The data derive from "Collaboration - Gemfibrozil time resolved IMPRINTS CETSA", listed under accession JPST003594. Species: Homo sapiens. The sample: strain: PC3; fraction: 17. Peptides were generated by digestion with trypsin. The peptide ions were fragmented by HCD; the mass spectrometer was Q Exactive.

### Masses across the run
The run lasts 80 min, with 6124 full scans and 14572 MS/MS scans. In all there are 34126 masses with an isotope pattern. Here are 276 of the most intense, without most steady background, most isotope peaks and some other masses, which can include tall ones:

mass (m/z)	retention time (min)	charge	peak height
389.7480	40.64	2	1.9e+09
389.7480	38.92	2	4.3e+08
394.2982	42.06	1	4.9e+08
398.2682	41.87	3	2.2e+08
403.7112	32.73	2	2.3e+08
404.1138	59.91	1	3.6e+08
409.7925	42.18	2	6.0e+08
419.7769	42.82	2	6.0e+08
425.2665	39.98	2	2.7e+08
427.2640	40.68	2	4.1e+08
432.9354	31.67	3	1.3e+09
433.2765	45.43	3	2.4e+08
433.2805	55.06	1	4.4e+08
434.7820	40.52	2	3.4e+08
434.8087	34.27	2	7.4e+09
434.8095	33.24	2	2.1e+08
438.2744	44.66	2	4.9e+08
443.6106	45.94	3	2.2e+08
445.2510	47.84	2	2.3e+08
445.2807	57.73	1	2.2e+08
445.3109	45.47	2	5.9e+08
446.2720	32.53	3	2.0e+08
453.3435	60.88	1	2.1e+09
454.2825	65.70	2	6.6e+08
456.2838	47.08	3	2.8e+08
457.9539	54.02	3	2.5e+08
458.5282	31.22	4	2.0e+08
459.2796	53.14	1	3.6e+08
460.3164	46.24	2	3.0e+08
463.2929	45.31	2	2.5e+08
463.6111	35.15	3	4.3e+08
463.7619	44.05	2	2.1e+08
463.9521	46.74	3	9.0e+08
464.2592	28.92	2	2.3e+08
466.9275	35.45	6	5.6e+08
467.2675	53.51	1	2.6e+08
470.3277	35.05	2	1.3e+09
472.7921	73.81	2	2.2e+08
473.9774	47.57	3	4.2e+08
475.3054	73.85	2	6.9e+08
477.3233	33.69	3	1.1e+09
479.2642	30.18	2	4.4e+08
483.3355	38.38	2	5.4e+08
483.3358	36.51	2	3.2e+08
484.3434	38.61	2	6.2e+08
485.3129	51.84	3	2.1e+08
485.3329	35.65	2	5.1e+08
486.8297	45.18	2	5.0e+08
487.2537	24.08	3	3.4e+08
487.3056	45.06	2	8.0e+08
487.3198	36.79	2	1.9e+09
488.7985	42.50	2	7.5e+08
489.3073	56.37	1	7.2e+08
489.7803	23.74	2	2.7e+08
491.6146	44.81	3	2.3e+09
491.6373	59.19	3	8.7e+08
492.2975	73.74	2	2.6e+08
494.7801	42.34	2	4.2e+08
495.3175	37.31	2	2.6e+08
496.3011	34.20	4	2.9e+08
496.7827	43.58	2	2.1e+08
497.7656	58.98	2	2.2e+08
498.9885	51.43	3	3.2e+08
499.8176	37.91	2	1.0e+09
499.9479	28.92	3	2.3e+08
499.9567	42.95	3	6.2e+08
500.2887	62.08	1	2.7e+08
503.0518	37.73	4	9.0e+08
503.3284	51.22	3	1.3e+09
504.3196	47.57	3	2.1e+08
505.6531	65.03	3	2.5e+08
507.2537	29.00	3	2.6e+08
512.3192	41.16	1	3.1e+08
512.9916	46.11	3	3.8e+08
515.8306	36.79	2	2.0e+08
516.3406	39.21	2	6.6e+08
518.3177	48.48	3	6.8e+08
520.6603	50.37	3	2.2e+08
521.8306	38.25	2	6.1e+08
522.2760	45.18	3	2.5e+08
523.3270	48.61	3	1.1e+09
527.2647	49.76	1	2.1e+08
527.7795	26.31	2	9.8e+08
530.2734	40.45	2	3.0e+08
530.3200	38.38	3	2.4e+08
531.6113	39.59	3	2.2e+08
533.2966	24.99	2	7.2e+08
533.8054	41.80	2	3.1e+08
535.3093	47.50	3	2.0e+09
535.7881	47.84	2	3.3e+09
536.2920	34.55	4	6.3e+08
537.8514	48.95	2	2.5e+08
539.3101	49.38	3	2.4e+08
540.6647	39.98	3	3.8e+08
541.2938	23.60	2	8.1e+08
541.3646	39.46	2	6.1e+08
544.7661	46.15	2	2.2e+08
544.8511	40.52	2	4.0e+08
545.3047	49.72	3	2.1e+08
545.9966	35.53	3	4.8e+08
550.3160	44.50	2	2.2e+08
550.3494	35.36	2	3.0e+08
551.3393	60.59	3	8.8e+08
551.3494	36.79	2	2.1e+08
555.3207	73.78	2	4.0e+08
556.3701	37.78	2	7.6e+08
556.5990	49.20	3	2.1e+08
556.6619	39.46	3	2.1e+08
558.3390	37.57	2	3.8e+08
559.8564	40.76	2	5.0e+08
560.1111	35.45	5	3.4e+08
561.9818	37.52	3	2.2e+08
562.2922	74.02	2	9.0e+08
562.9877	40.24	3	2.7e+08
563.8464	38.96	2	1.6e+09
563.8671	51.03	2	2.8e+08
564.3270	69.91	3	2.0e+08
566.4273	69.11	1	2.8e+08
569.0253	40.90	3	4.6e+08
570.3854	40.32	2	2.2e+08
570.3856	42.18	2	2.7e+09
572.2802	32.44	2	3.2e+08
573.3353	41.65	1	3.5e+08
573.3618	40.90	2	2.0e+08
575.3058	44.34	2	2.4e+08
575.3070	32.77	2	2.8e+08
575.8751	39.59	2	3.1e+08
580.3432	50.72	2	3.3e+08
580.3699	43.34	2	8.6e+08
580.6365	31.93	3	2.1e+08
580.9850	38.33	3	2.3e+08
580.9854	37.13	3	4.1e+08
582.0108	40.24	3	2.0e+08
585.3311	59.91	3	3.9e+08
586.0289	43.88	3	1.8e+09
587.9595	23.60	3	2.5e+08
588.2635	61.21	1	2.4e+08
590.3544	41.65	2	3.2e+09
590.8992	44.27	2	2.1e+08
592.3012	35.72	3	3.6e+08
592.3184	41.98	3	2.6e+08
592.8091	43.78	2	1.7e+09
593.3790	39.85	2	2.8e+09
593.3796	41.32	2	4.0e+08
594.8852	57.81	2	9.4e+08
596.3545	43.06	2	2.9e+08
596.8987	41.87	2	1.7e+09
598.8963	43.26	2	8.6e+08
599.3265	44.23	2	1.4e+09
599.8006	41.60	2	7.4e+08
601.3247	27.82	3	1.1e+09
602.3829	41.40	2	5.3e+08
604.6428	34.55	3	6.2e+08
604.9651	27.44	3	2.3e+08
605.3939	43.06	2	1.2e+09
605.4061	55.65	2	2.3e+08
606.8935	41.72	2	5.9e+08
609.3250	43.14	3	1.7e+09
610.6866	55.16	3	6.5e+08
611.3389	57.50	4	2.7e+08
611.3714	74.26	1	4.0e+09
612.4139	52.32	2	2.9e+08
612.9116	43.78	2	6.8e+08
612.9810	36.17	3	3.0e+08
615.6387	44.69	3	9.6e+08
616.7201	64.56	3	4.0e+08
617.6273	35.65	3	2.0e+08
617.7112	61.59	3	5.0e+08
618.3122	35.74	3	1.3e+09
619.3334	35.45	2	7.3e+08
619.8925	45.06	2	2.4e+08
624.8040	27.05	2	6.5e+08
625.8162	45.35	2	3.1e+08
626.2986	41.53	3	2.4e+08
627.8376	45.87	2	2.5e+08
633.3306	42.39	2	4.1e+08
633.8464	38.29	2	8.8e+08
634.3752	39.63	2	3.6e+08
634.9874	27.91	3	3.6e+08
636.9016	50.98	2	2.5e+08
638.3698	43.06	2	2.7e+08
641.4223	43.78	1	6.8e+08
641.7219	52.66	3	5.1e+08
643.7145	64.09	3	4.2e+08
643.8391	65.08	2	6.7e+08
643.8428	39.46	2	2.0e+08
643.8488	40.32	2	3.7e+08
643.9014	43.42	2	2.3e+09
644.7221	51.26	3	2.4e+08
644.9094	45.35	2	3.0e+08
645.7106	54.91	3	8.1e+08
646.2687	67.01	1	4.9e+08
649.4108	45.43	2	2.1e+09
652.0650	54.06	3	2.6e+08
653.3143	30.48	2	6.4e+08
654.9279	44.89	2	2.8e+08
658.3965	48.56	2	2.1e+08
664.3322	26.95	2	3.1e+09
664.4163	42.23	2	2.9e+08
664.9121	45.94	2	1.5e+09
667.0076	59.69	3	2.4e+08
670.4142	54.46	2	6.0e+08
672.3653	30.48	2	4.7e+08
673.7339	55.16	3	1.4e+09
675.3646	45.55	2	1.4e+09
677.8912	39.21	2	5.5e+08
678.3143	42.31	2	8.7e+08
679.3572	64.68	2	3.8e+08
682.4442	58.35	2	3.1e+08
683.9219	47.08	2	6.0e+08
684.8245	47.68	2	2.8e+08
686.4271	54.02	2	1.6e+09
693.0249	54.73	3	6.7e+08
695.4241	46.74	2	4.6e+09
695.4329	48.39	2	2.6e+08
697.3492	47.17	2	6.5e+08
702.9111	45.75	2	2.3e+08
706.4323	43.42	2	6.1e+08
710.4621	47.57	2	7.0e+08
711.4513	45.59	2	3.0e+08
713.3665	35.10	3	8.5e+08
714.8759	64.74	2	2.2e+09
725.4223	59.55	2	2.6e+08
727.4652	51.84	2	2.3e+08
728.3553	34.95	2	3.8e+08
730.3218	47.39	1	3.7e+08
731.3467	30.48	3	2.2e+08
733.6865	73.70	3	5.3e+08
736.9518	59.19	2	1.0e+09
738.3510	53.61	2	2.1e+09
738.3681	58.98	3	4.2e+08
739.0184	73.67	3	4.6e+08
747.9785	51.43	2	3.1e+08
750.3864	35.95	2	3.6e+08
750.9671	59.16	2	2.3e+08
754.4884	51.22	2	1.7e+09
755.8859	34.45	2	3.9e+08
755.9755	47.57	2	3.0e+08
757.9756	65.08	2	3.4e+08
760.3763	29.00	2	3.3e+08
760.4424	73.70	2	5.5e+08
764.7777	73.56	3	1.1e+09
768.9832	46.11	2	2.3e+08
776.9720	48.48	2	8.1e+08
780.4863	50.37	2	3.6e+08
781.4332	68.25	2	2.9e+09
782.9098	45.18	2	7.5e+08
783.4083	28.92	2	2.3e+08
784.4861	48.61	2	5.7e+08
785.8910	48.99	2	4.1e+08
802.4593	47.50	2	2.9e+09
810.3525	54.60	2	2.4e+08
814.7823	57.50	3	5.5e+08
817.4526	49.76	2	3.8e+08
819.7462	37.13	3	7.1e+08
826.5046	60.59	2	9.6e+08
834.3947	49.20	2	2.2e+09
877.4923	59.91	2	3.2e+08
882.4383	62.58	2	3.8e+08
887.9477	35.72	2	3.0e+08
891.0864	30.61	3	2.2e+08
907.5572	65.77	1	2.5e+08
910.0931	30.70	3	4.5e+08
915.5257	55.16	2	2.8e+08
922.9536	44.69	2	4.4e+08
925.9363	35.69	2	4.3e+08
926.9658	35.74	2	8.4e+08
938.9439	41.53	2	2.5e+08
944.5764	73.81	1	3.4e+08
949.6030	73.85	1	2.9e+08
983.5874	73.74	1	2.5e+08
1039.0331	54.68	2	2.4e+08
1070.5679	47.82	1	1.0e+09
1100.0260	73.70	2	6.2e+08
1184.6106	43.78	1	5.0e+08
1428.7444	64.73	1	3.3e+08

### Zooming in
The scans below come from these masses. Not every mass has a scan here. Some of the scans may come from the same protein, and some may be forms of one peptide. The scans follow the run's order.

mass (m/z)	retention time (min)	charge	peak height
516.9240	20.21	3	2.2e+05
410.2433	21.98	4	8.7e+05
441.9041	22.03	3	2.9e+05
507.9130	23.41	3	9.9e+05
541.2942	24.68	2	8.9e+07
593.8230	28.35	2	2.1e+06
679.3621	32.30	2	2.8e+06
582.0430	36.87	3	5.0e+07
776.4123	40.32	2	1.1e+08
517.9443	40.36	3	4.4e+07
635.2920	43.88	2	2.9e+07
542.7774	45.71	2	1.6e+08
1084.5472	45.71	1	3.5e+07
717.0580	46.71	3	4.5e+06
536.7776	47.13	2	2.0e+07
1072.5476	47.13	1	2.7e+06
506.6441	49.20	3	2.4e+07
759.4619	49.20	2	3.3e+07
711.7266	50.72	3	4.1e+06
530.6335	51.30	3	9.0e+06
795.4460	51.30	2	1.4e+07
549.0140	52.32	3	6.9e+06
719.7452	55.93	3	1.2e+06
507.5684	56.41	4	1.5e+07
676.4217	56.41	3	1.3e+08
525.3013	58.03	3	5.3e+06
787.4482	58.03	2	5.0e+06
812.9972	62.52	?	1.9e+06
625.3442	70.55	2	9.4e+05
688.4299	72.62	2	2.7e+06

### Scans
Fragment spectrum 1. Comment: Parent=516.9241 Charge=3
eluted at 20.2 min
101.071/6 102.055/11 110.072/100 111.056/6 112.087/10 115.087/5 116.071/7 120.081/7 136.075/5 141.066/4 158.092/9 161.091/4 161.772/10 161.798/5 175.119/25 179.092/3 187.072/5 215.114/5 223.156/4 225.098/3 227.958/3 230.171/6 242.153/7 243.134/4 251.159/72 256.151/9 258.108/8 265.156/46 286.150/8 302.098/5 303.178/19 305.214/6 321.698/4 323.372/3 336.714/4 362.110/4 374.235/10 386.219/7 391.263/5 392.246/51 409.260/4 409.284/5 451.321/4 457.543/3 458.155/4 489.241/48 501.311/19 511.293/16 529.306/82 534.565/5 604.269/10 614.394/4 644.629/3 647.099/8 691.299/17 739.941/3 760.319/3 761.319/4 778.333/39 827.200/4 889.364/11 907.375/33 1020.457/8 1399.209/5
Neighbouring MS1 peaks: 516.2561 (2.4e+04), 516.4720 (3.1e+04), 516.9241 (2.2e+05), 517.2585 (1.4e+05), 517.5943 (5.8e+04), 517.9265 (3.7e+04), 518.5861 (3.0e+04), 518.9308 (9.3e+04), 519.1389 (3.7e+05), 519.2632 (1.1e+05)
Suggested sequence: [+304.2071]-SHLESSDGEAGR
How sure: very high
Runners-up: none in contention
Source protein: Adhesion G protein-coupled receptor E5 (ADGRE5, P48960)
What each peak is: [(102.06, "imm. E"), (110.07, "imm. H"), (112.09, "imm. R-NH3"), (158.09, "y1-NH3"), (175.12, "y1"), (187.07, "internal-GE"), (215.11, "y2-NH3"), (243.13, "internal-LE"), (256.15, "b2-H2O²⁺"), (258.11, "internal-GEA"), (265.16, "b2²⁺"), (286.15, "y3-NH3"), (302.10, "internal-DGE"), (303.18, "y3"), (305.21, "intact tag"), (321.70, "b3²⁺"), (386.22, "b4²⁺"), (392.25, "b1"), (489.24, "y5"), (501.31, "a2"), (511.29, "b2-H2O"), (529.31, "b2"), (604.27, "y6"), (614.39, "a3"), (691.30, "y7"), (760.32, "y8-H2O"), (778.33, "y8"), (889.36, "y9-H2O"), (907.38, "y9"), (1020.46, "y10")]

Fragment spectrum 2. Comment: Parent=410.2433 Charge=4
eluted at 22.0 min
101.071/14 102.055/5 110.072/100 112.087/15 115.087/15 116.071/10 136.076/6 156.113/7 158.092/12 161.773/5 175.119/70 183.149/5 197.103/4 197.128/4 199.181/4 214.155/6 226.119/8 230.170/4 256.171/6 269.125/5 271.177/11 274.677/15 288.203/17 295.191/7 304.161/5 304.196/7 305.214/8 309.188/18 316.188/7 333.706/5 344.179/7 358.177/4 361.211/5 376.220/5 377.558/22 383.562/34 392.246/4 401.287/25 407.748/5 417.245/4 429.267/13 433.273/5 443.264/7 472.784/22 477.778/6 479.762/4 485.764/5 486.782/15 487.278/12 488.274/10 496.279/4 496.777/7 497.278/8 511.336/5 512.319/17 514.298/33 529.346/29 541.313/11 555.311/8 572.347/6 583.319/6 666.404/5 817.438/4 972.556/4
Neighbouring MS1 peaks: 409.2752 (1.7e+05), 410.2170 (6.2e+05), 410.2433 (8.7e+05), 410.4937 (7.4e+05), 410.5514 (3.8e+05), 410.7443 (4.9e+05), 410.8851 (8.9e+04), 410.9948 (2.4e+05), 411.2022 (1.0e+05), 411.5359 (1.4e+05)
Suggested sequence: [+304.2071]-QRPQASHQLLR
How sure: very high
Runners-up: none in contention
Source protein: Uroporphyrinogen decarboxylase (UROD, P06132)
What each peak is: [(101.07, "imm. Q"), (110.07, "imm. H"), (112.09, "imm. R-NH3"), (158.09, "y1-NH3"), (175.12, "y1"), (226.12, "internal-PQ"), (271.18, "y2-NH3"), (288.20, "y2"), (295.19, "b2²⁺"), (305.21, "intact tag"), (333.71, "y5²⁺"), (401.29, "y3"), (407.75, "b4²⁺"), (433.27, "b1"), (443.26, "b5²⁺"), (477.78, "b6-H2O²⁺"), (486.78, "b6²⁺"), (511.34, "y4-H2O"), (512.32, "y4-NH3"), (529.35, "y4"), (555.31, "b7²⁺"), (572.35, "b2-NH3"), (666.40, "y5"), (972.56, "b6")]

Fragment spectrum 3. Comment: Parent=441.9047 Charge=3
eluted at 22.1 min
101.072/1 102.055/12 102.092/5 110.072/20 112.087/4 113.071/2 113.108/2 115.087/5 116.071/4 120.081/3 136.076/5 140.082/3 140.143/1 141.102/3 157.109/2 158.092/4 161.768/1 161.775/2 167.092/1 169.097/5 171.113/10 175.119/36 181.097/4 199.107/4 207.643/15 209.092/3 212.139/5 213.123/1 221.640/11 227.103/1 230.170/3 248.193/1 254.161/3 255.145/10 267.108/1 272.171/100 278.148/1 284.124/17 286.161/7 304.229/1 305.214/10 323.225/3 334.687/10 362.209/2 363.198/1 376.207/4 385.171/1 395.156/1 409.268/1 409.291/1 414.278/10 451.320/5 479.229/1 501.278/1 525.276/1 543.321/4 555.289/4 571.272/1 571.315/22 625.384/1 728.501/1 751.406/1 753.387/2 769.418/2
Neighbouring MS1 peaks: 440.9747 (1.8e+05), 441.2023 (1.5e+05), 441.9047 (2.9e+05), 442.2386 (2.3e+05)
Suggested sequence: [+304.2071]-HEPTPADPR
How sure: high
Runners-up: none in contention
Source protein: Protein NOXP20 (FAM114A1, Q8IWE2)
What each peak is: [(102.06, "imm. E"), (110.07, "imm. H"), (112.09, "imm. R-NH3"), (141.10, "internal-PA-CO"), (157.11, "y1-H2O"), (158.09, "y1-NH3"), (169.10, "internal-PA"), (171.11, "internal-PT-CO"), (175.12, "y1"), (181.10, "internal-PT-H2O"), (199.11, "internal-PT"), (209.09, "internal-EP-H2O"), (221.64, "b1²⁺"), (227.10, "internal-EP"), (254.16, "y2-H2O"), (255.15, "y2-NH3"), (272.17, "y2"), (278.15, "y5²⁺"), (284.12, "internal-PAD"), (286.16, "b2²⁺"), (305.21, "intact tag"), (334.69, "b3²⁺"), (376.21, "b4-H2O²⁺"), (385.17, "internal-TPAD"), (414.28, "a1"), (543.32, "a2"), (555.29, "y5"), (571.32, "b2"), (751.41, "b4-H2O"), (753.39, "y7"), (769.42, "b4")]

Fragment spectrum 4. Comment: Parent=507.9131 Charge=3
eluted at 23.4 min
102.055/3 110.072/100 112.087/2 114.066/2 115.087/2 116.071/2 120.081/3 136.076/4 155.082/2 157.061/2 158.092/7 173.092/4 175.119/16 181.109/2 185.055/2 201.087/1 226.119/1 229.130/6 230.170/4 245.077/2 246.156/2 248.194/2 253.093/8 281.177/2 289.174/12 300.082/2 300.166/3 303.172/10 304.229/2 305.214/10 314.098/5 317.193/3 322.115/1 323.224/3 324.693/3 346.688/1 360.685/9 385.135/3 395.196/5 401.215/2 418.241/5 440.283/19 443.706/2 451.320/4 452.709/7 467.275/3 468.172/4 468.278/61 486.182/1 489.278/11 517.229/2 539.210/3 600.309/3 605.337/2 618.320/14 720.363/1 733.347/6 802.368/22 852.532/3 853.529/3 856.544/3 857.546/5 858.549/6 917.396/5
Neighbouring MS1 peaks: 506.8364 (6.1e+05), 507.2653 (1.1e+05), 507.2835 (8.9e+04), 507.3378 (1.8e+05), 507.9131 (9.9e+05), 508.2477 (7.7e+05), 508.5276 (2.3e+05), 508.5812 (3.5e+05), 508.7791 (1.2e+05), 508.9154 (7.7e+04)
Suggested sequence: [+304.2071]-YHDS[-18.0106]DEATAAR
How sure: high
Runners-up: none in contention
Source protein: Deoxycytidylate deaminase (DCTD, P32321)
What each peak is: [(102.06, "imm. E"), (110.07, "imm. H"), (112.09, "imm. R-NH3"), (136.08, "imm. Y"), (155.08, "internal-AT-H2O"), (157.06, "internal-DS[-18.0106]-CO"), (158.09, "y1-NH3"), (173.09, "internal-AT"), (175.12, "y1"), (185.06, "internal-DS[-18.0106]"), (201.09, "internal-EA"), (229.13, "y2-NH3"), (245.08, "internal-DE"), (246.16, "y2"), (253.09, "internal-HD"), (300.08, "internal-DS[-18.0106]D"), (300.17, "y3-NH3"), (303.17, "b2²⁺"), (305.21, "intact tag"), (314.10, "internal-S[-18.0106]DE"), (317.19, "y3"), (322.12, "internal-HDS[-18.0106]"), (360.69, "b3²⁺"), (385.14, "internal-S[-18.0106]DEA"), (395.20, "b4²⁺"), (401.22, "y4-NH3"), (418.24, "y4"), (440.28, "a1"), (443.71, "b5-H2O²⁺"), (452.71, "b5²⁺"), (468.28, "b1"), (489.28, "y5"), (517.23, "b6²⁺"), (600.31, "y6-H2O"), (605.34, "b2"), (618.32, "y6"), (720.36, "b3"), (733.35, "y7"), (802.37, "y8"), (917.40, "y9")]

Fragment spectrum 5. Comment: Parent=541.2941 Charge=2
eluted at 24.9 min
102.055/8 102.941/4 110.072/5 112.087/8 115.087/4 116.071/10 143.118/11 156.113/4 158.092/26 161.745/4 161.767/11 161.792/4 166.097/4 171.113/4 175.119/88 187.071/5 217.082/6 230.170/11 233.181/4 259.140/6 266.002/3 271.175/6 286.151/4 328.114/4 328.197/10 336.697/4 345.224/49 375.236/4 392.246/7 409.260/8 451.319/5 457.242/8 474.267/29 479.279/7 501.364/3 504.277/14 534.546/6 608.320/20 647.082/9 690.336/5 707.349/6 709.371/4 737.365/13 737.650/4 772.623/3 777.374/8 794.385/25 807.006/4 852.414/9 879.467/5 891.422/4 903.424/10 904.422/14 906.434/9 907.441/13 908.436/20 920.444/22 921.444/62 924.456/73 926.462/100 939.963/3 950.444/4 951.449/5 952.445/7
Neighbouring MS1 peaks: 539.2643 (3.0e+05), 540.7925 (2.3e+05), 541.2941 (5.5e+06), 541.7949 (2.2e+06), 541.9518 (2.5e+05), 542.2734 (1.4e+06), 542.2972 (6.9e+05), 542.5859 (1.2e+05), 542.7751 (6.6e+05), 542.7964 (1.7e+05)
Suggested sequence: [+304.2071]-SSEEGLR
How sure: very high
Runners-up: none in contention
Source protein: SRA stem-loop-interacting RNA-binding protein, mitochondrial (SLIRP, Q9GZT3)
What each peak is: [(102.06, "imm. E"), (112.09, "imm. R-NH3"), (158.09, "y1-NH3"), (175.12, "y1"), (271.18, "y2-NH3"), (328.20, "y3-NH3"), (345.22, "y3"), (392.25, "b1"), (457.24, "y4-NH3"), (474.27, "y4"), (479.28, "b2"), (608.32, "b3"), (690.34, "y6"), (709.37, "a4"), (737.37, "b4"), (794.39, "b5")]

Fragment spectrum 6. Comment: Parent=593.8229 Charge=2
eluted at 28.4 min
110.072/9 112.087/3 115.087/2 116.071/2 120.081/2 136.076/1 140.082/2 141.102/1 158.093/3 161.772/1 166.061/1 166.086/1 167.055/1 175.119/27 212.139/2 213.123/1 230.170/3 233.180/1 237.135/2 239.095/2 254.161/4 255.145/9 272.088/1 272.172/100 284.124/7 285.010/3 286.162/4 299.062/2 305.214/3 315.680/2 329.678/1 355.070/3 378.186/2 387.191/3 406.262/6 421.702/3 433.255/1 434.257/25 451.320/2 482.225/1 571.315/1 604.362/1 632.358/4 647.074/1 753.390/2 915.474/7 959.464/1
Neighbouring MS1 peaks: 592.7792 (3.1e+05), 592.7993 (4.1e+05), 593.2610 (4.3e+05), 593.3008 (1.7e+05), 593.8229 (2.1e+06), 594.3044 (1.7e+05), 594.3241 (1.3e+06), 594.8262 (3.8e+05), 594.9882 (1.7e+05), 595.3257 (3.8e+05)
Compared with scan 3, this peptide measures about 137.06 Da lighter. Recurring here: scan 3's y1, y2 and y7. Shifted by that mass: scan 3's b2 to 434.26 (b1 here), b4 to 632.36 (b3 here).
Suggested sequence: [+304.2071]-EPTPADPR
How sure: high
Runners-up: none in contention
Source protein: Protein NOXP20 (FAM114A1, Q8IWE2)
What each peak is: [(112.09, "imm. R-NH3"), (158.09, "y1-NH3"), (175.12, "y1"), (254.16, "y2-H2O"), (255.15, "y2-NH3"), (272.17, "y2"), (284.12, "internal-PAD"), (305.21, "intact tag"), (406.26, "a1"), (434.26, "b1"), (482.23, "internal-PTPAD"), (604.36, "a3"), (632.36, "b3"), (753.39, "y7"), (915.47, "b6")]

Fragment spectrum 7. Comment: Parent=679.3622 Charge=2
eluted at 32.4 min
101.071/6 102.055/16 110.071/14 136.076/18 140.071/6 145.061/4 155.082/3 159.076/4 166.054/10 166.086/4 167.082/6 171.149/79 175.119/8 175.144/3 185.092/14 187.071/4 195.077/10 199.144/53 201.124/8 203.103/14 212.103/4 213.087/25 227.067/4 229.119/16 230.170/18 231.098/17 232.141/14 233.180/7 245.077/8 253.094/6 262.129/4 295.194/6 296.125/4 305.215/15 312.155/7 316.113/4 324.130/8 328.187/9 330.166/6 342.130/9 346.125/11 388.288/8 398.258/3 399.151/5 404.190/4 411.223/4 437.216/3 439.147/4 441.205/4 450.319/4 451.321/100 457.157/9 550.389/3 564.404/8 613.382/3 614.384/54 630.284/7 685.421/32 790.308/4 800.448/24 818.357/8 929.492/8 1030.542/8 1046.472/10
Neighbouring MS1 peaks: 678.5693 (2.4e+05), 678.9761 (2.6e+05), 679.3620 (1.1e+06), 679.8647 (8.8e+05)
Suggested sequence: VVETEDAYK[+304.2071]
How sure: very high
Runners-up: none in contention
Source protein: Ras-related protein Rab-35 (RAB35, Q15286)
What each peak is: [(102.06, "imm. E"), (136.08, "imm. Y"), (159.08, "internal-DA-CO"), (171.15, "a2"), (187.07, "internal-DA"), (199.14, "b2"), (201.12, "internal-VE-CO"), (203.10, "internal-ET-CO"), (213.09, "internal-ET-H2O"), (227.07, "internal-ED-H2O"), (229.12, "internal-VE"), (231.10, "internal-ET"), (245.08, "internal-ED"), (305.22, "intact tag"), (312.16, "internal-VET-H2O"), (316.11, "internal-EDA"), (328.19, "b3"), (330.17, "internal-VET"), (346.13, "internal-TED"), (411.22, "b4-H2O"), (451.32, "y1"), (614.38, "y2"), (685.42, "y3"), (800.45, "y4"), (929.49, "y5"), (1030.54, "y6")]

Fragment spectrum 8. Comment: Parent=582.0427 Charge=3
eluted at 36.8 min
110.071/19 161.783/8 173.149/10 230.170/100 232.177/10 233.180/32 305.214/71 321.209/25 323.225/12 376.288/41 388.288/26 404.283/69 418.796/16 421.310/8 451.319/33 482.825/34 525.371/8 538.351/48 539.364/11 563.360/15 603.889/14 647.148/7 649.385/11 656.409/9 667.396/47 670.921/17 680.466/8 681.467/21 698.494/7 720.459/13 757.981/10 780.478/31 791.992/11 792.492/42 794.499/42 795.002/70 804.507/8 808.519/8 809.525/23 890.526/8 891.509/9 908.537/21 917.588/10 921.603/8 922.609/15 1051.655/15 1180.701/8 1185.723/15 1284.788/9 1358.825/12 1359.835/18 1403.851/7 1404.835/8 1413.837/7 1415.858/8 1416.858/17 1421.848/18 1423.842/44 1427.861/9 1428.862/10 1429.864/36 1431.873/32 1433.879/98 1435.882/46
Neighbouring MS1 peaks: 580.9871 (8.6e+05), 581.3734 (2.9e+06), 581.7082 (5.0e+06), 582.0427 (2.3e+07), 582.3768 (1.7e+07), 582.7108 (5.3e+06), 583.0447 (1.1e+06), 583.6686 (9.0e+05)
Suggested sequence: [+304.2071]-VK[+304.2071]QIESK[+304.2071]
How sure: very high
Runners-up: none in contention
Source protein: Thioredoxin (TXN, P10599)
What each peak is: [(305.21, "intact tag"), (376.29, "a1"), (404.28, "b1"), (418.80, "b2²⁺"), (451.32, "y1"), (482.83, "b3²⁺"), (538.35, "y2"), (539.36, "b4²⁺"), (603.89, "b5²⁺"), (649.39, "y3-H2O"), (667.40, "y3"), (670.92, "y6²⁺"), (780.48, "y4"), (890.53, "y5-H2O"), (891.51, "y5-NH3"), (908.54, "y5")]

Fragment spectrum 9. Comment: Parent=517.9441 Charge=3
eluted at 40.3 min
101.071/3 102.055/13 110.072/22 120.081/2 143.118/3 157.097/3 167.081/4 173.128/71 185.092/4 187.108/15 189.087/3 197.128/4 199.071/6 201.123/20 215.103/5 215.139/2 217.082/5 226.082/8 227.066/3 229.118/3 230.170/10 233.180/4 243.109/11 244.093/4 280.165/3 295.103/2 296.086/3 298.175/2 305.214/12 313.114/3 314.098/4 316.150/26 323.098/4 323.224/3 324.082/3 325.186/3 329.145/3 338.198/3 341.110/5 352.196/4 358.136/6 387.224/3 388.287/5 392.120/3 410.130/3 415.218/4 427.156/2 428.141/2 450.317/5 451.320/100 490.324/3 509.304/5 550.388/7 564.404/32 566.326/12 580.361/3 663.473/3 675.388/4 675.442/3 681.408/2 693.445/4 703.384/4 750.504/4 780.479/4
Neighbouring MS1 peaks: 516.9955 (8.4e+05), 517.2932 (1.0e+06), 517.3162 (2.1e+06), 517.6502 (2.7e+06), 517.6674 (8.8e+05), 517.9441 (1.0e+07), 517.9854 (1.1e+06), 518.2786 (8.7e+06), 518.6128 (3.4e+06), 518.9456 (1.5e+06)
Suggested sequence: SLDVNQDSELK[+304.2071]
How sure: very high
Runners-up: none in contention
Source protein: Protein S100-A13 (S100A13, Q99584)
What each peak is: [(101.07, "imm. Q"), (102.06, "imm. E"), (173.13, "a2"), (187.11, "internal-DV-CO"), (189.09, "internal-SE-CO"), (199.07, "internal-SE-H2O"), (201.12, "b2"), (215.10, "internal-DV"), (217.08, "internal-SE"), (229.12, "internal-LD"), (243.11, "internal-NQ"), (244.09, "internal-QD"), (305.21, "intact tag"), (316.15, "b3"), (329.15, "internal-DVN"), (358.14, "internal-NQD"), (387.22, "a4"), (415.22, "b4"), (451.32, "y1"), (564.40, "y2"), (675.44, "y3-H2O"), (693.45, "y3"), (780.48, "y4")]

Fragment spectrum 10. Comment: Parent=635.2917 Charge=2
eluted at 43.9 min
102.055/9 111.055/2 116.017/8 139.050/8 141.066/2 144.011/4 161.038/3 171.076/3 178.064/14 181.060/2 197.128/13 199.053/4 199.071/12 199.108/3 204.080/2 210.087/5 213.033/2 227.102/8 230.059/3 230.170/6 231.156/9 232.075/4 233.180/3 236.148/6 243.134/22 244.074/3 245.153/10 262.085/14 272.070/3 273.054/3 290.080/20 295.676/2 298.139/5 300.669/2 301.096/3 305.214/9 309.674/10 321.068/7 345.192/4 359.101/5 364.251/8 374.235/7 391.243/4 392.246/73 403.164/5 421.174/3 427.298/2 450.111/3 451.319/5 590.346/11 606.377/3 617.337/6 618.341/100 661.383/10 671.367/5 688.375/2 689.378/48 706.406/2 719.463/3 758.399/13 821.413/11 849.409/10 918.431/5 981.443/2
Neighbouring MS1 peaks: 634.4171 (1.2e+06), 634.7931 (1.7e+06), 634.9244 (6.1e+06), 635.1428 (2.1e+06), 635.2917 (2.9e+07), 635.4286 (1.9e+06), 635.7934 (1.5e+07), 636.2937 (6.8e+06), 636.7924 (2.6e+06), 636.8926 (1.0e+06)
Suggested sequence: [+304.2071]-SPEAC[+57.0215]C[+57.0215]EL
How sure: high
Runners-up: none in contention
Source protein: Uroporphyrinogen decarboxylase (UROD, P06132)
What each peak is: [(102.06, "imm. E"), (199.11, "internal-PE-CO"), (204.08, "internal-AC[+57.0215]-CO"), (227.10, "internal-PE"), (232.08, "internal-AC[+57.0215]"), (243.13, "y2-H2O"), (262.09, "internal-C[+57.0215]E-CO"), (272.07, "internal-C[+57.0215]E-H2O"), (290.08, "internal-C[+57.0215]E"), (298.14, "internal-PEA"), (305.21, "intact tag"), (321.07, "internal-C[+57.0215]C[+57.0215]"), (364.25, "a1"), (392.25, "b1"), (403.16, "y3-H2O"), (421.17, "y3"), (450.11, "internal-C[+57.0215]C[+57.0215]E"), (590.35, "a3"), (618.34, "b3"), (661.38, "a4"), (671.37, "b4-H2O"), (689.38, "b4"), (821.41, "a5"), (849.41, "b5")]

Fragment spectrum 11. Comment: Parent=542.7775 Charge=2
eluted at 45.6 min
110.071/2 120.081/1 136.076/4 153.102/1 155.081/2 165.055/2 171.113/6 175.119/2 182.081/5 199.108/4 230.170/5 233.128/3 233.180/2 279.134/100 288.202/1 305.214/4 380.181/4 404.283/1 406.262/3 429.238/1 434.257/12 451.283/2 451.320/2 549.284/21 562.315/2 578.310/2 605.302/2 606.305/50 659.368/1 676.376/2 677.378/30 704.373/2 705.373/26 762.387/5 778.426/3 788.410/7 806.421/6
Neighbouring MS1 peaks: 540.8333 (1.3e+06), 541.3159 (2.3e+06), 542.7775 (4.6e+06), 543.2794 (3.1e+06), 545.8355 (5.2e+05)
Suggested sequence: [+304.2071]-EDGVTPY
How sure: very high
Runners-up: none in contention
Source protein: Translationally-controlled tumor protein (TPT1, P13693)
What each peak is: [(136.08, "imm. Y"), (171.11, "internal-TP-CO"), (182.08, "y1"), (199.11, "internal-TP"), (279.13, "y2"), (305.21, "intact tag"), (380.18, "y3"), (406.26, "a1"), (434.26, "b1"), (549.28, "b2"), (578.31, "a3"), (606.31, "b3"), (677.38, "a4"), (705.37, "b4"), (778.43, "a5"), (788.41, "b5-H2O"), (806.42, "b5")]

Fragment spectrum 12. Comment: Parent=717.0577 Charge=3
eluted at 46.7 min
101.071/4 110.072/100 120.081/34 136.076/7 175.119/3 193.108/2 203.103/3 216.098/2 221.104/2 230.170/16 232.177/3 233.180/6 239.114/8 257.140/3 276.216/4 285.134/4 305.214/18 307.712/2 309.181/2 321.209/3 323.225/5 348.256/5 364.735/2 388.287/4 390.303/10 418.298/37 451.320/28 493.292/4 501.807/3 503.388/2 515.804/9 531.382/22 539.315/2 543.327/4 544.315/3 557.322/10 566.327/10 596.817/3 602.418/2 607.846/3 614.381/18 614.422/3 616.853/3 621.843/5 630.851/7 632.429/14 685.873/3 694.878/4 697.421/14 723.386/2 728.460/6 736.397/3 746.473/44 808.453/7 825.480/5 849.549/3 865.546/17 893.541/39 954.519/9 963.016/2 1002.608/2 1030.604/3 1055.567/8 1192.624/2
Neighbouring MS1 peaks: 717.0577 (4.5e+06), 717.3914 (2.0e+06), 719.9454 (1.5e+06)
Suggested sequence: [+304.2071]-LITNFHTEQM[+15.9949]YK[+304.2071]
How sure: very high
Runners-up: none in contention
Source protein: Actin-related protein 2/3 complex subunit 4 (ARPC4, P59998)
What each peak is: [(101.07, "imm. Q"), (110.07, "imm. H"), (120.08, "imm. F"), (136.08, "imm. Y"), (216.10, "internal-TN"), (221.10, "internal-HT-H2O"), (239.11, "internal-HT"), (257.14, "internal-FH-CO"), (285.13, "internal-FH"), (305.21, "intact tag"), (390.30, "a1"), (418.30, "b1"), (451.32, "y1"), (503.39, "a2"), (515.80, "b6²⁺"), (531.38, "b2"), (557.32, "b7-H2O²⁺"), (566.33, "b7²⁺"), (614.38, "y2"), (614.42, "b3-H2O"), (621.84, "b8-H2O²⁺"), (630.85, "b8²⁺"), (632.43, "b3"), (685.87, "b9-H2O²⁺"), (694.88, "b9²⁺"), (697.42, "y3-CH4SO"), (728.46, "b4-H2O"), (746.47, "b4"), (825.48, "y4-CH4SO"), (865.55, "a5"), (893.54, "b5"), (954.52, "y5-CH4SO"), (1002.61, "a6"), (1030.60, "b6"), (1055.57, "y6-CH4SO"), (1192.62, "y7-CH4SO")]

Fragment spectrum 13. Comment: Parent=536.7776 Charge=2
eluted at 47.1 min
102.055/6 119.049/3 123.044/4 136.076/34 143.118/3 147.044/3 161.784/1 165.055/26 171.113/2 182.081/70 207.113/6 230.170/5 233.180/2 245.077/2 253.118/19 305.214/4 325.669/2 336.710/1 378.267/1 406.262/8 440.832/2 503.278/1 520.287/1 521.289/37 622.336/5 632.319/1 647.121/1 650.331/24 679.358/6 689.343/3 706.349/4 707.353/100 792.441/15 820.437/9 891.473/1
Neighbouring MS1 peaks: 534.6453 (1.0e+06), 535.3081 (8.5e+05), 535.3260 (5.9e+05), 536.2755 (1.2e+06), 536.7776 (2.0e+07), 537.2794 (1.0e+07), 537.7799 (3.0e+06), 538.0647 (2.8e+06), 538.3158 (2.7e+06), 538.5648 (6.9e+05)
Suggested sequence: [+304.2071]-TDEGIAY
How sure: very high
Runners-up: none in contention
Source protein: Peroxiredoxin-2 (PRDX2, P32119)
What each peak is: [(102.06, "imm. E"), (136.08, "imm. Y"), (143.12, "internal-GI-CO"), (171.11, "internal-GI"), (182.08, "y1"), (245.08, "internal-DE"), (253.12, "y2"), (305.21, "intact tag"), (378.27, "a1"), (406.26, "b1"), (503.28, "b2-H2O"), (521.29, "b2"), (622.34, "a3"), (632.32, "b3-H2O"), (650.33, "b3"), (679.36, "a4"), (689.34, "b4-H2O"), (707.35, "b4"), (792.44, "a5"), (820.44, "b5"), (891.47, "b6")]

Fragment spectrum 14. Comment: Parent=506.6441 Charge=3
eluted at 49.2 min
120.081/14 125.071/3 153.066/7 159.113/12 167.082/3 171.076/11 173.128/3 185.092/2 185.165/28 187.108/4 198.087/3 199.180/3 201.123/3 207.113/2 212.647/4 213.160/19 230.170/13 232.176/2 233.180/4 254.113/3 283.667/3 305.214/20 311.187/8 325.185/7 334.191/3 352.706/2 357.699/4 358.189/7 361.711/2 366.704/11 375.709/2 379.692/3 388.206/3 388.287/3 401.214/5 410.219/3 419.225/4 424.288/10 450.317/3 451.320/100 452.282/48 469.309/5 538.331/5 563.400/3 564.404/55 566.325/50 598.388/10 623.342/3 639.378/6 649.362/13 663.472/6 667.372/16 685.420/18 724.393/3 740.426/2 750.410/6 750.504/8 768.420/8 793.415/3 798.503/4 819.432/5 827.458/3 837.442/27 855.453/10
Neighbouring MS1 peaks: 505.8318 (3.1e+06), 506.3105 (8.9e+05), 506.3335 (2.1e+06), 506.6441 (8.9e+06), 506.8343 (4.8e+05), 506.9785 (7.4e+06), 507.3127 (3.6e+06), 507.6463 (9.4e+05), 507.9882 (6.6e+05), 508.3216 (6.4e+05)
Suggested sequence: [+304.2071]-FNTTSVIK[+304.2071]
How sure: very high
Runners-up: none in contention
Source protein: 116 kDa U5 small nuclear ribonucleoprotein component (EFTUD2, Q15029)
What each peak is: [(120.08, "imm. F"), (159.11, "internal-SV-CO"), (185.17, "internal-VI-CO"), (187.11, "internal-SV"), (213.16, "internal-VI"), (305.21, "intact tag"), (424.29, "a1"), (451.32, "y1"), (452.28, "b1"), (538.33, "a2"), (564.40, "y2"), (566.33, "b2"), (639.38, "a3"), (649.36, "b3-H2O"), (663.47, "y3"), (667.37, "b3"), (740.43, "a4"), (750.41, "b4-H2O"), (750.50, "y4"), (768.42, "b4"), (827.46, "a5"), (837.44, "b5-H2O"), (855.45, "b5")]

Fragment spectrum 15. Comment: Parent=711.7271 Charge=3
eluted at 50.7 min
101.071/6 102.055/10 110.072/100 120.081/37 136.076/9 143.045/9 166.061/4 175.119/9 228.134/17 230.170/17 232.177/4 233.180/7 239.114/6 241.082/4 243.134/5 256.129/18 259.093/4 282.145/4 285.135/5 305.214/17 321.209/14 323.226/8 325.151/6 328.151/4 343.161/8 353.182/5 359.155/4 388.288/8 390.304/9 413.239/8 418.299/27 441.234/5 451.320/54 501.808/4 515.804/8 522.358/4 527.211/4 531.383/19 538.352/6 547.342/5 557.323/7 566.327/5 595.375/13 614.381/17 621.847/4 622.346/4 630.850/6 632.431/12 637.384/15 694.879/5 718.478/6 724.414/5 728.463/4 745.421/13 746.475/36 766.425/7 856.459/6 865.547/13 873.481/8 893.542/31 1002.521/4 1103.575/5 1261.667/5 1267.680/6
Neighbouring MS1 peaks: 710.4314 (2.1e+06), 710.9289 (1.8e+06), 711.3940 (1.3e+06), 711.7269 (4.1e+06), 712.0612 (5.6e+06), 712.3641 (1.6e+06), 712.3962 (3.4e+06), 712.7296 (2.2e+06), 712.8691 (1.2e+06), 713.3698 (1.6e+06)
Relative to scan 12, the neutral mass is about 15.99 Da lighter. The peaks in common include scan 12's b4, b5, b6²⁺, b7²⁺, b8²⁺, b9²⁺, y1 and y2.
Suggested sequence: [+304.2071]-LITNFHTEQMYK[+304.2071]
How sure: very high
Runners-up: none in contention
Source protein: Actin-related protein 2/3 complex subunit 4 (ARPC4, P59998)
What each peak is: [(101.07, "imm. Q"), (102.06, "imm. E"), (110.07, "imm. H"), (120.08, "imm. F"), (136.08, "imm. Y"), (239.11, "internal-HT"), (285.14, "internal-FH"), (305.21, "intact tag"), (359.16, "internal-TEQ"), (390.30, "a1"), (418.30, "b1"), (451.32, "y1"), (515.80, "b6²⁺"), (531.38, "b2"), (557.32, "b7-H2O²⁺"), (566.33, "b7²⁺"), (614.38, "y2"), (621.85, "b8-H2O²⁺"), (622.35, "b8-H2O²⁺ isotope"), (630.85, "b8²⁺"), (632.43, "b3"), (694.88, "b9²⁺"), (718.48, "a4"), (728.46, "b4-H2O"), (745.42, "y3"), (746.48, "b4"), (856.46, "y4-NH3"), (865.55, "a5"), (873.48, "y4"), (893.54, "b5"), (1002.52, "y5"), (1103.58, "y6")]

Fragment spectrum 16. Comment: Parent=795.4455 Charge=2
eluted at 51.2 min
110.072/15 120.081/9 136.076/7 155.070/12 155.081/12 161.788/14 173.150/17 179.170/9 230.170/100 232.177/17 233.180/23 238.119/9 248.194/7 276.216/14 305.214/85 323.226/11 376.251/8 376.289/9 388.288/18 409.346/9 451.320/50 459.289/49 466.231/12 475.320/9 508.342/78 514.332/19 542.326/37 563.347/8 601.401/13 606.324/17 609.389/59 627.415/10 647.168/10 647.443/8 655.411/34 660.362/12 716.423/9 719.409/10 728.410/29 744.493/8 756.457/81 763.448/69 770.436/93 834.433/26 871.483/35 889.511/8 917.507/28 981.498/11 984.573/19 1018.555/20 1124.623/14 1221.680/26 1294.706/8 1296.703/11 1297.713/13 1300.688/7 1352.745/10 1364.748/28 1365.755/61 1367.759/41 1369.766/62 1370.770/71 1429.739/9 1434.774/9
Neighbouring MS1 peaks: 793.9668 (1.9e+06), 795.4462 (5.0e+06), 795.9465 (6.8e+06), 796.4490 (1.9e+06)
Suggested sequence: [+304.2071]-PGM[+15.9949]LDFTGK[+304.2071]
How sure: very high
Runners-up: none in contention
Source protein: Acyl-CoA-binding protein (DBI, P07108)
What each peak is: [(120.08, "imm. F"), (305.21, "intact tag"), (451.32, "y1"), (459.29, "b2"), (508.34, "y2"), (542.33, "b3-CH4SO"), (606.32, "b3"), (609.39, "y3"), (655.41, "b4-CH4SO"), (719.41, "b4"), (756.46, "y4"), (763.45, "precursor-CH4SO²⁺"), (770.44, "b5-CH4SO"), (834.43, "b5"), (871.48, "y5"), (917.51, "b6-CH4SO"), (981.50, "b6"), (984.57, "y6"), (1018.56, "b7-CH4SO"), (1124.62, "y8-CH4SO")]

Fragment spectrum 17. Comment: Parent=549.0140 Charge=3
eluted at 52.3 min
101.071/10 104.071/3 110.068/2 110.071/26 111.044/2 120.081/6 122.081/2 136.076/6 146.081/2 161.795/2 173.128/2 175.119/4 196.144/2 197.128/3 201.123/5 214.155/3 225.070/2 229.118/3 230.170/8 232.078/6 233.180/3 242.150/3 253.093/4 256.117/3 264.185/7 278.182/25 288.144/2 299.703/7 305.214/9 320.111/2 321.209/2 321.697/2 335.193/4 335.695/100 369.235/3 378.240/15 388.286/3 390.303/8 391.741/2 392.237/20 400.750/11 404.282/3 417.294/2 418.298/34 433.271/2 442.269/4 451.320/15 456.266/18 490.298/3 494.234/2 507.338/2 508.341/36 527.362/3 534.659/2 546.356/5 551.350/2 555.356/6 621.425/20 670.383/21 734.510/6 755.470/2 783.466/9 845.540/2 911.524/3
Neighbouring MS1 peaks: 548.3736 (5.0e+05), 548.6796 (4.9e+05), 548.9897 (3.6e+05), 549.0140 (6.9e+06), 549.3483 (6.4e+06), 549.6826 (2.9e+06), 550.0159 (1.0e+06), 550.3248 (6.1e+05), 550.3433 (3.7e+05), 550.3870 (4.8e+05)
Suggested sequence: [+304.2071]-LHDLQLLGK[+304.2071]
How sure: very high
Runners-up: none in contention
Source protein: Apolipoprotein B-100 (APOB, P04114)
What each peak is: [(101.07, "imm. Q"), (110.07, "imm. H"), (201.12, "internal-DL-CO"), (214.16, "internal-LQ-CO"), (229.12, "internal-DL"), (242.15, "internal-LQ"), (253.09, "internal-HD"), (278.18, "b2²⁺"), (305.21, "intact tag"), (335.70, "b3²⁺"), (390.30, "a1"), (392.24, "b4²⁺"), (418.30, "b1"), (451.32, "y1"), (456.27, "b5²⁺"), (494.23, "internal-HDLQ"), (508.34, "y2"), (527.36, "a2"), (555.36, "b2"), (621.43, "y3"), (670.38, "b3"), (734.51, "y4"), (755.47, "a4"), (783.47, "b4"), (845.54, "y5-NH3"), (911.52, "b5")]

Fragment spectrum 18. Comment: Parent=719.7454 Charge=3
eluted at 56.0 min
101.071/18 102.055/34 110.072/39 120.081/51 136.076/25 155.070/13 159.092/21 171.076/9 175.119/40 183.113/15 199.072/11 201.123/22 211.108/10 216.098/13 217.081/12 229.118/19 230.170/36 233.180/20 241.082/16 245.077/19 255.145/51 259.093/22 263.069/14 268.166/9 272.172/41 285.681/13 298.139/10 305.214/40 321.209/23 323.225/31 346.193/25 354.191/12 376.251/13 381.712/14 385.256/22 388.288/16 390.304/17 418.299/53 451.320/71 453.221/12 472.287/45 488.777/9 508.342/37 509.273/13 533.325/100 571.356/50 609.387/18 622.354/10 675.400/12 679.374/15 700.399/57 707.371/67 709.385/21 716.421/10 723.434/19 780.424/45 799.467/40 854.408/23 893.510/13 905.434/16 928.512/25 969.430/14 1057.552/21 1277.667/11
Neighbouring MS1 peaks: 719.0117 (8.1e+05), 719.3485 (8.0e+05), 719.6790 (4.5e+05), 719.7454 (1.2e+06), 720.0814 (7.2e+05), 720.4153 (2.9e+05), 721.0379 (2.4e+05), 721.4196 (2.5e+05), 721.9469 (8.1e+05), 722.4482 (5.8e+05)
Suggested sequence: [+304.2071]-GM[+15.9949]LSAITNVVQNTGK[+304.2071]
How sure: very high
Runners-up: none in contention
Source protein: Protein NOXP20 (FAM114A1, Q8IWE2)
What each peak is: [(101.07, "imm. Q"), (305.21, "intact tag"), (451.32, "y1"), (508.34, "y2"), (509.27, "b2"), (609.39, "y3"), (622.35, "b3"), (709.39, "b4"), (716.42, "b5-CH4SO"), (723.43, "y4"), (780.42, "b5"), (893.51, "b6")]

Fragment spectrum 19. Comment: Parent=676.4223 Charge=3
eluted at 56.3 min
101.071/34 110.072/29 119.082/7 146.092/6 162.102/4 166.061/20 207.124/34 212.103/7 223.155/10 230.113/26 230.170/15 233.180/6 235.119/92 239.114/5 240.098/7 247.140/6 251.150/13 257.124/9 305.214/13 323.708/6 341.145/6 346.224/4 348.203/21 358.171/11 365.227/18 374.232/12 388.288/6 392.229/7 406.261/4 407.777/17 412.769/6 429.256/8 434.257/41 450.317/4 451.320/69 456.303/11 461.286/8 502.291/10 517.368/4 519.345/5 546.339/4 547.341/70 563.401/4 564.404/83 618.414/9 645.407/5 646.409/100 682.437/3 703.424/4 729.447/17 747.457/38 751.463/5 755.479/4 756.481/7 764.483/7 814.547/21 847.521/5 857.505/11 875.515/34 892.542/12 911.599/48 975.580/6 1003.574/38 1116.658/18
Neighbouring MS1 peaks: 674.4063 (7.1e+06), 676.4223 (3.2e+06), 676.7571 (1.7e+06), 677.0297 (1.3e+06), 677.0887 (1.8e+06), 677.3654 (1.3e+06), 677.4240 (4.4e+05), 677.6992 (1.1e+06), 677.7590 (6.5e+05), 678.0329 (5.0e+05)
Suggested sequence: [+304.2071]-ELVTQQLPHLLK[+304.2071]
How sure: very high
Runners-up: none in contention
Source protein: Protein S100-A13 (S100A13, Q99584)
What each peak is: [(101.07, "imm. Q"), (110.07, "imm. H"), (207.12, "internal-PH-CO"), (212.10, "internal-TQ-H2O"), (223.16, "internal-HL-CO"), (230.11, "internal-TQ"), (235.12, "internal-PH"), (251.15, "internal-HL"), (257.12, "internal-QQ"), (305.21, "intact tag"), (348.20, "internal-LPH"), (358.17, "internal-TQQ"), (406.26, "a1"), (407.78, "y4²⁺"), (434.26, "b1"), (451.32, "y1"), (456.30, "y5²⁺"), (461.29, "y9³⁺"), (519.35, "a2"), (547.34, "b2"), (564.40, "y2"), (618.41, "a3"), (646.41, "b3"), (729.45, "b4-H2O"), (747.46, "b4"), (814.55, "y4"), (847.52, "a5"), (857.51, "b5-H2O"), (875.52, "b5"), (911.60, "y5"), (975.58, "a6"), (1003.57, "b6"), (1116.66, "b7")]

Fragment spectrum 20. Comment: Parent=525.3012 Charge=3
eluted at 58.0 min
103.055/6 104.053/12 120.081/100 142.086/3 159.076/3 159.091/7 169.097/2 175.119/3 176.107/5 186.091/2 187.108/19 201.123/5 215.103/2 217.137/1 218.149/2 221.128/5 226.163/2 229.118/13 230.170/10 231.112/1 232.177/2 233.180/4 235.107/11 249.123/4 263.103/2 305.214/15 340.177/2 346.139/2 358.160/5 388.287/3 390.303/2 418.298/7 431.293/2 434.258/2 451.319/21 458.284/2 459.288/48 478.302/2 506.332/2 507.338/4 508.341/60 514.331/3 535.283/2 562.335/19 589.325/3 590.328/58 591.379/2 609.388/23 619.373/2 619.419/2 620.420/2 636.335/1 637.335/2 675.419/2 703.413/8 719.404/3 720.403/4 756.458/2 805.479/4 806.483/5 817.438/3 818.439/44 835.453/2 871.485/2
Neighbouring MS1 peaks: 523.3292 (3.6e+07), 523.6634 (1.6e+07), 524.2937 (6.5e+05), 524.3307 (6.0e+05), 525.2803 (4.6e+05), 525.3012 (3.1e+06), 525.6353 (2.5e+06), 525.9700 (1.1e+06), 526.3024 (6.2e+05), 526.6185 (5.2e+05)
Compared with scan 16, the neutral mass is about 15.99 Da lighter. Shared peaks include that scan's b2, y1, y2, y3, y4 and y5. Shifted by that mass: scan 16's b3 to 590.33, b4 to 703.41, b5 to 818.44.
Suggested sequence: [+304.2071]-PGMLDFTGK[+304.2071]
How sure: very high
Runners-up: none in contention
Source protein: Acyl-CoA-binding protein (DBI, P07108)
What each peak is: [(104.05, "imm. M"), (120.08, "imm. F"), (159.08, "internal-TG"), (201.12, "internal-LD-CO"), (221.13, "internal-FT-CO"), (226.16, "y1²⁺"), (229.12, "internal-LD"), (231.11, "internal-FT-H2O"), (235.11, "internal-DF-CO"), (249.12, "internal-FT"), (263.10, "internal-DF"), (305.21, "intact tag"), (431.29, "a2"), (451.32, "y1"), (459.29, "b2"), (508.34, "y2"), (562.34, "a3"), (590.33, "b3"), (591.38, "y3-H2O"), (609.39, "y3"), (675.42, "a4"), (703.41, "b4"), (756.46, "y4"), (818.44, "b5"), (871.49, "y5")]

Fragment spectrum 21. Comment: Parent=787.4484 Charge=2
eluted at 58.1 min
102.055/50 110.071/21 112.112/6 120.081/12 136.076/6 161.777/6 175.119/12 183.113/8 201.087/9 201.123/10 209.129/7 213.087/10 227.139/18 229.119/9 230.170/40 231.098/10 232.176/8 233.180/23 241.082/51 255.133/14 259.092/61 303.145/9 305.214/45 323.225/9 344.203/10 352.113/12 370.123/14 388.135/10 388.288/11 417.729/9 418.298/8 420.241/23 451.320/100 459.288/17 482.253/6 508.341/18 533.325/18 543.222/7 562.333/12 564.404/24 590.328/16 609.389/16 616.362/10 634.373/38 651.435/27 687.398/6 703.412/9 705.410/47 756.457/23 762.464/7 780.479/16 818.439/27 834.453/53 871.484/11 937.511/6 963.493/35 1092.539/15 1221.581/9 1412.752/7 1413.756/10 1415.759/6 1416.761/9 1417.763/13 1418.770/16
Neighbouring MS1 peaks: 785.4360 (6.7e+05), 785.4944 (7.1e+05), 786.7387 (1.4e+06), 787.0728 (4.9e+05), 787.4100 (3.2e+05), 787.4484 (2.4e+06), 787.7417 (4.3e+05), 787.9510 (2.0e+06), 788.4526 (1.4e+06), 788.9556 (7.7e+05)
Same neutral mass as scan 20, in a different charge state and at about the same time. Shared peaks include scan 20's b3, b4, b5, y1, y2, y3, y4 and y5.
Suggested sequence: [+304.2071]-PGMLDFTGK[+304.2071]
How sure: very high
Runners-up: none in contention
Source protein: Acyl-CoA-binding protein (DBI, P07108)
What each peak is: [(120.08, "imm. F"), (305.21, "intact tag"), (451.32, "y1"), (459.29, "b2"), (508.34, "y2"), (562.33, "a3"), (590.33, "b3"), (609.39, "y3"), (703.41, "b4"), (756.46, "y4"), (818.44, "b5"), (871.48, "y5")]

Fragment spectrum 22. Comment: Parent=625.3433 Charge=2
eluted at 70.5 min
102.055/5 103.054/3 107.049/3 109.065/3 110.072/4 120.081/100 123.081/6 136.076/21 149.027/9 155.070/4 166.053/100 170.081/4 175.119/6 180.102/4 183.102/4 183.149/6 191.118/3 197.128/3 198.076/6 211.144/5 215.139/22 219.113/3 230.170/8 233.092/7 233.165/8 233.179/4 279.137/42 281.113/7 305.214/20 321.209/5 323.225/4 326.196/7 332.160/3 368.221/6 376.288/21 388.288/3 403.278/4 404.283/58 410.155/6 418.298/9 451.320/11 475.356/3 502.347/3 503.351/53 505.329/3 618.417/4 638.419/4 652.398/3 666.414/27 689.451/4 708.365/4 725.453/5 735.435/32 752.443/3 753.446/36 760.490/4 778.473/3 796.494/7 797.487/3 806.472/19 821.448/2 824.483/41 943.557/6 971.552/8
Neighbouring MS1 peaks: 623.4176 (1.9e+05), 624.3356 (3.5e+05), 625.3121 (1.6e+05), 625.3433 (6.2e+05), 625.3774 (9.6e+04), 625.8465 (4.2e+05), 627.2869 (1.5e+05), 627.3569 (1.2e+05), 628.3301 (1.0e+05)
Suggested sequence: [+304.2071]-VVYSAFLM[+15.9949]
How sure: very high
Runners-up: none in contention
Source protein: 116 kDa U5 small nuclear ribonucleoprotein component (EFTUD2, Q15029)
What each peak is: [(102.06, "y1-CH4SO"), (120.08, "imm. F"), (136.08, "imm. Y"), (166.05, "y1"), (191.12, "internal-AF-CO"), (215.14, "y2-CH4SO"), (219.11, "internal-AF"), (279.14, "y2"), (305.21, "intact tag"), (376.29, "a1"), (404.28, "b1"), (475.36, "a2"), (503.35, "b2"), (638.42, "a3"), (666.41, "b3"), (725.45, "a4"), (735.44, "b4-H2O"), (753.45, "b4"), (796.49, "a5"), (806.47, "b5-H2O"), (824.48, "b5"), (943.56, "a6"), (971.55, "b6")]

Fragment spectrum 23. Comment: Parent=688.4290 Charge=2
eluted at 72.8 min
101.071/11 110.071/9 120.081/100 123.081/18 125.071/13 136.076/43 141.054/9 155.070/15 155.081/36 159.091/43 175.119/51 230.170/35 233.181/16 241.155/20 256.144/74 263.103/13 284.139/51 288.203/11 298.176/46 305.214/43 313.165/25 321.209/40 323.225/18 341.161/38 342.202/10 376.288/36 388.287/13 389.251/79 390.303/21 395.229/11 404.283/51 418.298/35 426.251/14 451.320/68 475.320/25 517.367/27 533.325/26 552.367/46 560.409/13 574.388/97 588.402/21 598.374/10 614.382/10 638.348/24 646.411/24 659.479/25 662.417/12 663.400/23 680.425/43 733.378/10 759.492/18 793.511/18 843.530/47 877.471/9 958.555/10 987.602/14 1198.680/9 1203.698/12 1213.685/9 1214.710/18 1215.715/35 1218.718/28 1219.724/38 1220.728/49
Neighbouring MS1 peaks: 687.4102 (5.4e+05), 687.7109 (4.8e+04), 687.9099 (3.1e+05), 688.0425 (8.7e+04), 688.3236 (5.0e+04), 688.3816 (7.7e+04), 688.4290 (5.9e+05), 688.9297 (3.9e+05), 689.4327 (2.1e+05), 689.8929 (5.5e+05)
Suggested sequence: [+304.2071]-IDILLDTIR
How sure: very high
Runners-up: none in contention
Source protein: 26S proteasome non-ATPase regulatory subunit 8 (PSMD8, P48556)
What each peak is: [(175.12, "y1"), (288.20, "y2"), (305.21, "intact tag"), (389.25, "y3"), (390.30, "a1"), (418.30, "b1"), (533.33, "b2"), (646.41, "b3"), (759.49, "b4"), (843.53, "y7"), (958.56, "y8"), (987.60, "b6")]

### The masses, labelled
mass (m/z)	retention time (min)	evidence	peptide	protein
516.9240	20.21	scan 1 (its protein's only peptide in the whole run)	[+304.2071]-SHLESSDGEAGR	ADGRE5 (rests on one peptide)
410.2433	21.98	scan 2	[+304.2071]-QRPQASHQLLR	UROD
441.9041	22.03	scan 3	[+304.2071]-HEPTPADPR	FAM114A1
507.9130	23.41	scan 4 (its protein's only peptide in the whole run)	[+304.2071]-YHDS[-18.0106]DEATAAR	DCTD (rests on one peptide)
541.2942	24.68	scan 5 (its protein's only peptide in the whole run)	[+304.2071]-SSEEGLR	SLIRP (rests on one peptide)
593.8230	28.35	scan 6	[+304.2071]-EPTPADPR	FAM114A1
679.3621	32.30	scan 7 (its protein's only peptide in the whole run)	VVETEDAYK[+304.2071]	RAB35 (rests on one peptide)
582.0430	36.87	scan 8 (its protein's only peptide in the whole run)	[+304.2071]-VK[+304.2071]QIESK[+304.2071]	TXN (rests on one peptide)
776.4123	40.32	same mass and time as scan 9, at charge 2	SLDVNQDSELK[+304.2071]	S100A13
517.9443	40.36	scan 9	SLDVNQDSELK[+304.2071]	S100A13
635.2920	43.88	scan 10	[+304.2071]-SPEAC[+57.0215]C[+57.0215]EL	UROD
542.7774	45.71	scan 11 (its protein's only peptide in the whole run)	[+304.2071]-EDGVTPY	TPT1 (rests on one peptide)
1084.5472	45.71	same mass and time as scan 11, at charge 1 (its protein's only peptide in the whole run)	[+304.2071]-EDGVTPY	TPT1 (rests on one peptide)
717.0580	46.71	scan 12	[+304.2071]-LITNFHTEQM[+15.9949]YK[+304.2071]	ARPC4
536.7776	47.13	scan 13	[+304.2071]-TDEGIAY	PRDX2
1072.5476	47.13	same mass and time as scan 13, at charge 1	[+304.2071]-TDEGIAY	PRDX2
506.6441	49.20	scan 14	[+304.2071]-FNTTSVIK[+304.2071]	EFTUD2
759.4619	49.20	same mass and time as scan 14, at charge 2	[+304.2071]-FNTTSVIK[+304.2071]	EFTUD2
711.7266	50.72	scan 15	[+304.2071]-LITNFHTEQMYK[+304.2071]	ARPC4
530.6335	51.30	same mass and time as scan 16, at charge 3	[+304.2071]-PGM[+15.9949]LDFTGK[+304.2071]	DBI
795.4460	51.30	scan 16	[+304.2071]-PGM[+15.9949]LDFTGK[+304.2071]	DBI
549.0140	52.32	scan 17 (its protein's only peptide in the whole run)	[+304.2071]-LHDLQLLGK[+304.2071]	APOB (rests on one peptide)
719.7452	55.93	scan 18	[+304.2071]-GM[+15.9949]LSAITNVVQNTGK[+304.2071]	FAM114A1
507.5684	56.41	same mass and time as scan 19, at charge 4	[+304.2071]-ELVTQQLPHLLK[+304.2071]	S100A13
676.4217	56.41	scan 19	[+304.2071]-ELVTQQLPHLLK[+304.2071]	S100A13
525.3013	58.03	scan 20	[+304.2071]-PGMLDFTGK[+304.2071]	DBI
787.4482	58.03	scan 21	[+304.2071]-PGMLDFTGK[+304.2071]	DBI
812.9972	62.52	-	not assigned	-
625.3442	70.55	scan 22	[+304.2071]-VVYSAFLM[+15.9949]	EFTUD2
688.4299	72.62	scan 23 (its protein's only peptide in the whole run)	[+304.2071]-IDILLDTIR	PSMD8 (rests on one peptide)

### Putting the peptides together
- Scans 2 and 10: 2 peptides of Uroporphyrinogen decarboxylase (UROD, P06132). These scans cover residues 61-68 and 183-193 of its 367 residues.
- Scans 3, 6 and 18: 3 peptides of Protein NOXP20 (FAM114A1, Q8IWE2). These scans cover residues 41-49 and 207-221 of its 563 residues.
- Scans 9 and 19: 2 peptides of Protein S100-A13 (S100A13, Q99584). These scans cover residues 40-51 and 62-72 of its 98 residues.
- Scans 14 and 22: 2 peptides of 116 kDa U5 small nuclear ribonucleoprotein component (EFTUD2, Q15029). These scans cover residues 582-589 and 815-822 of its 972 residues.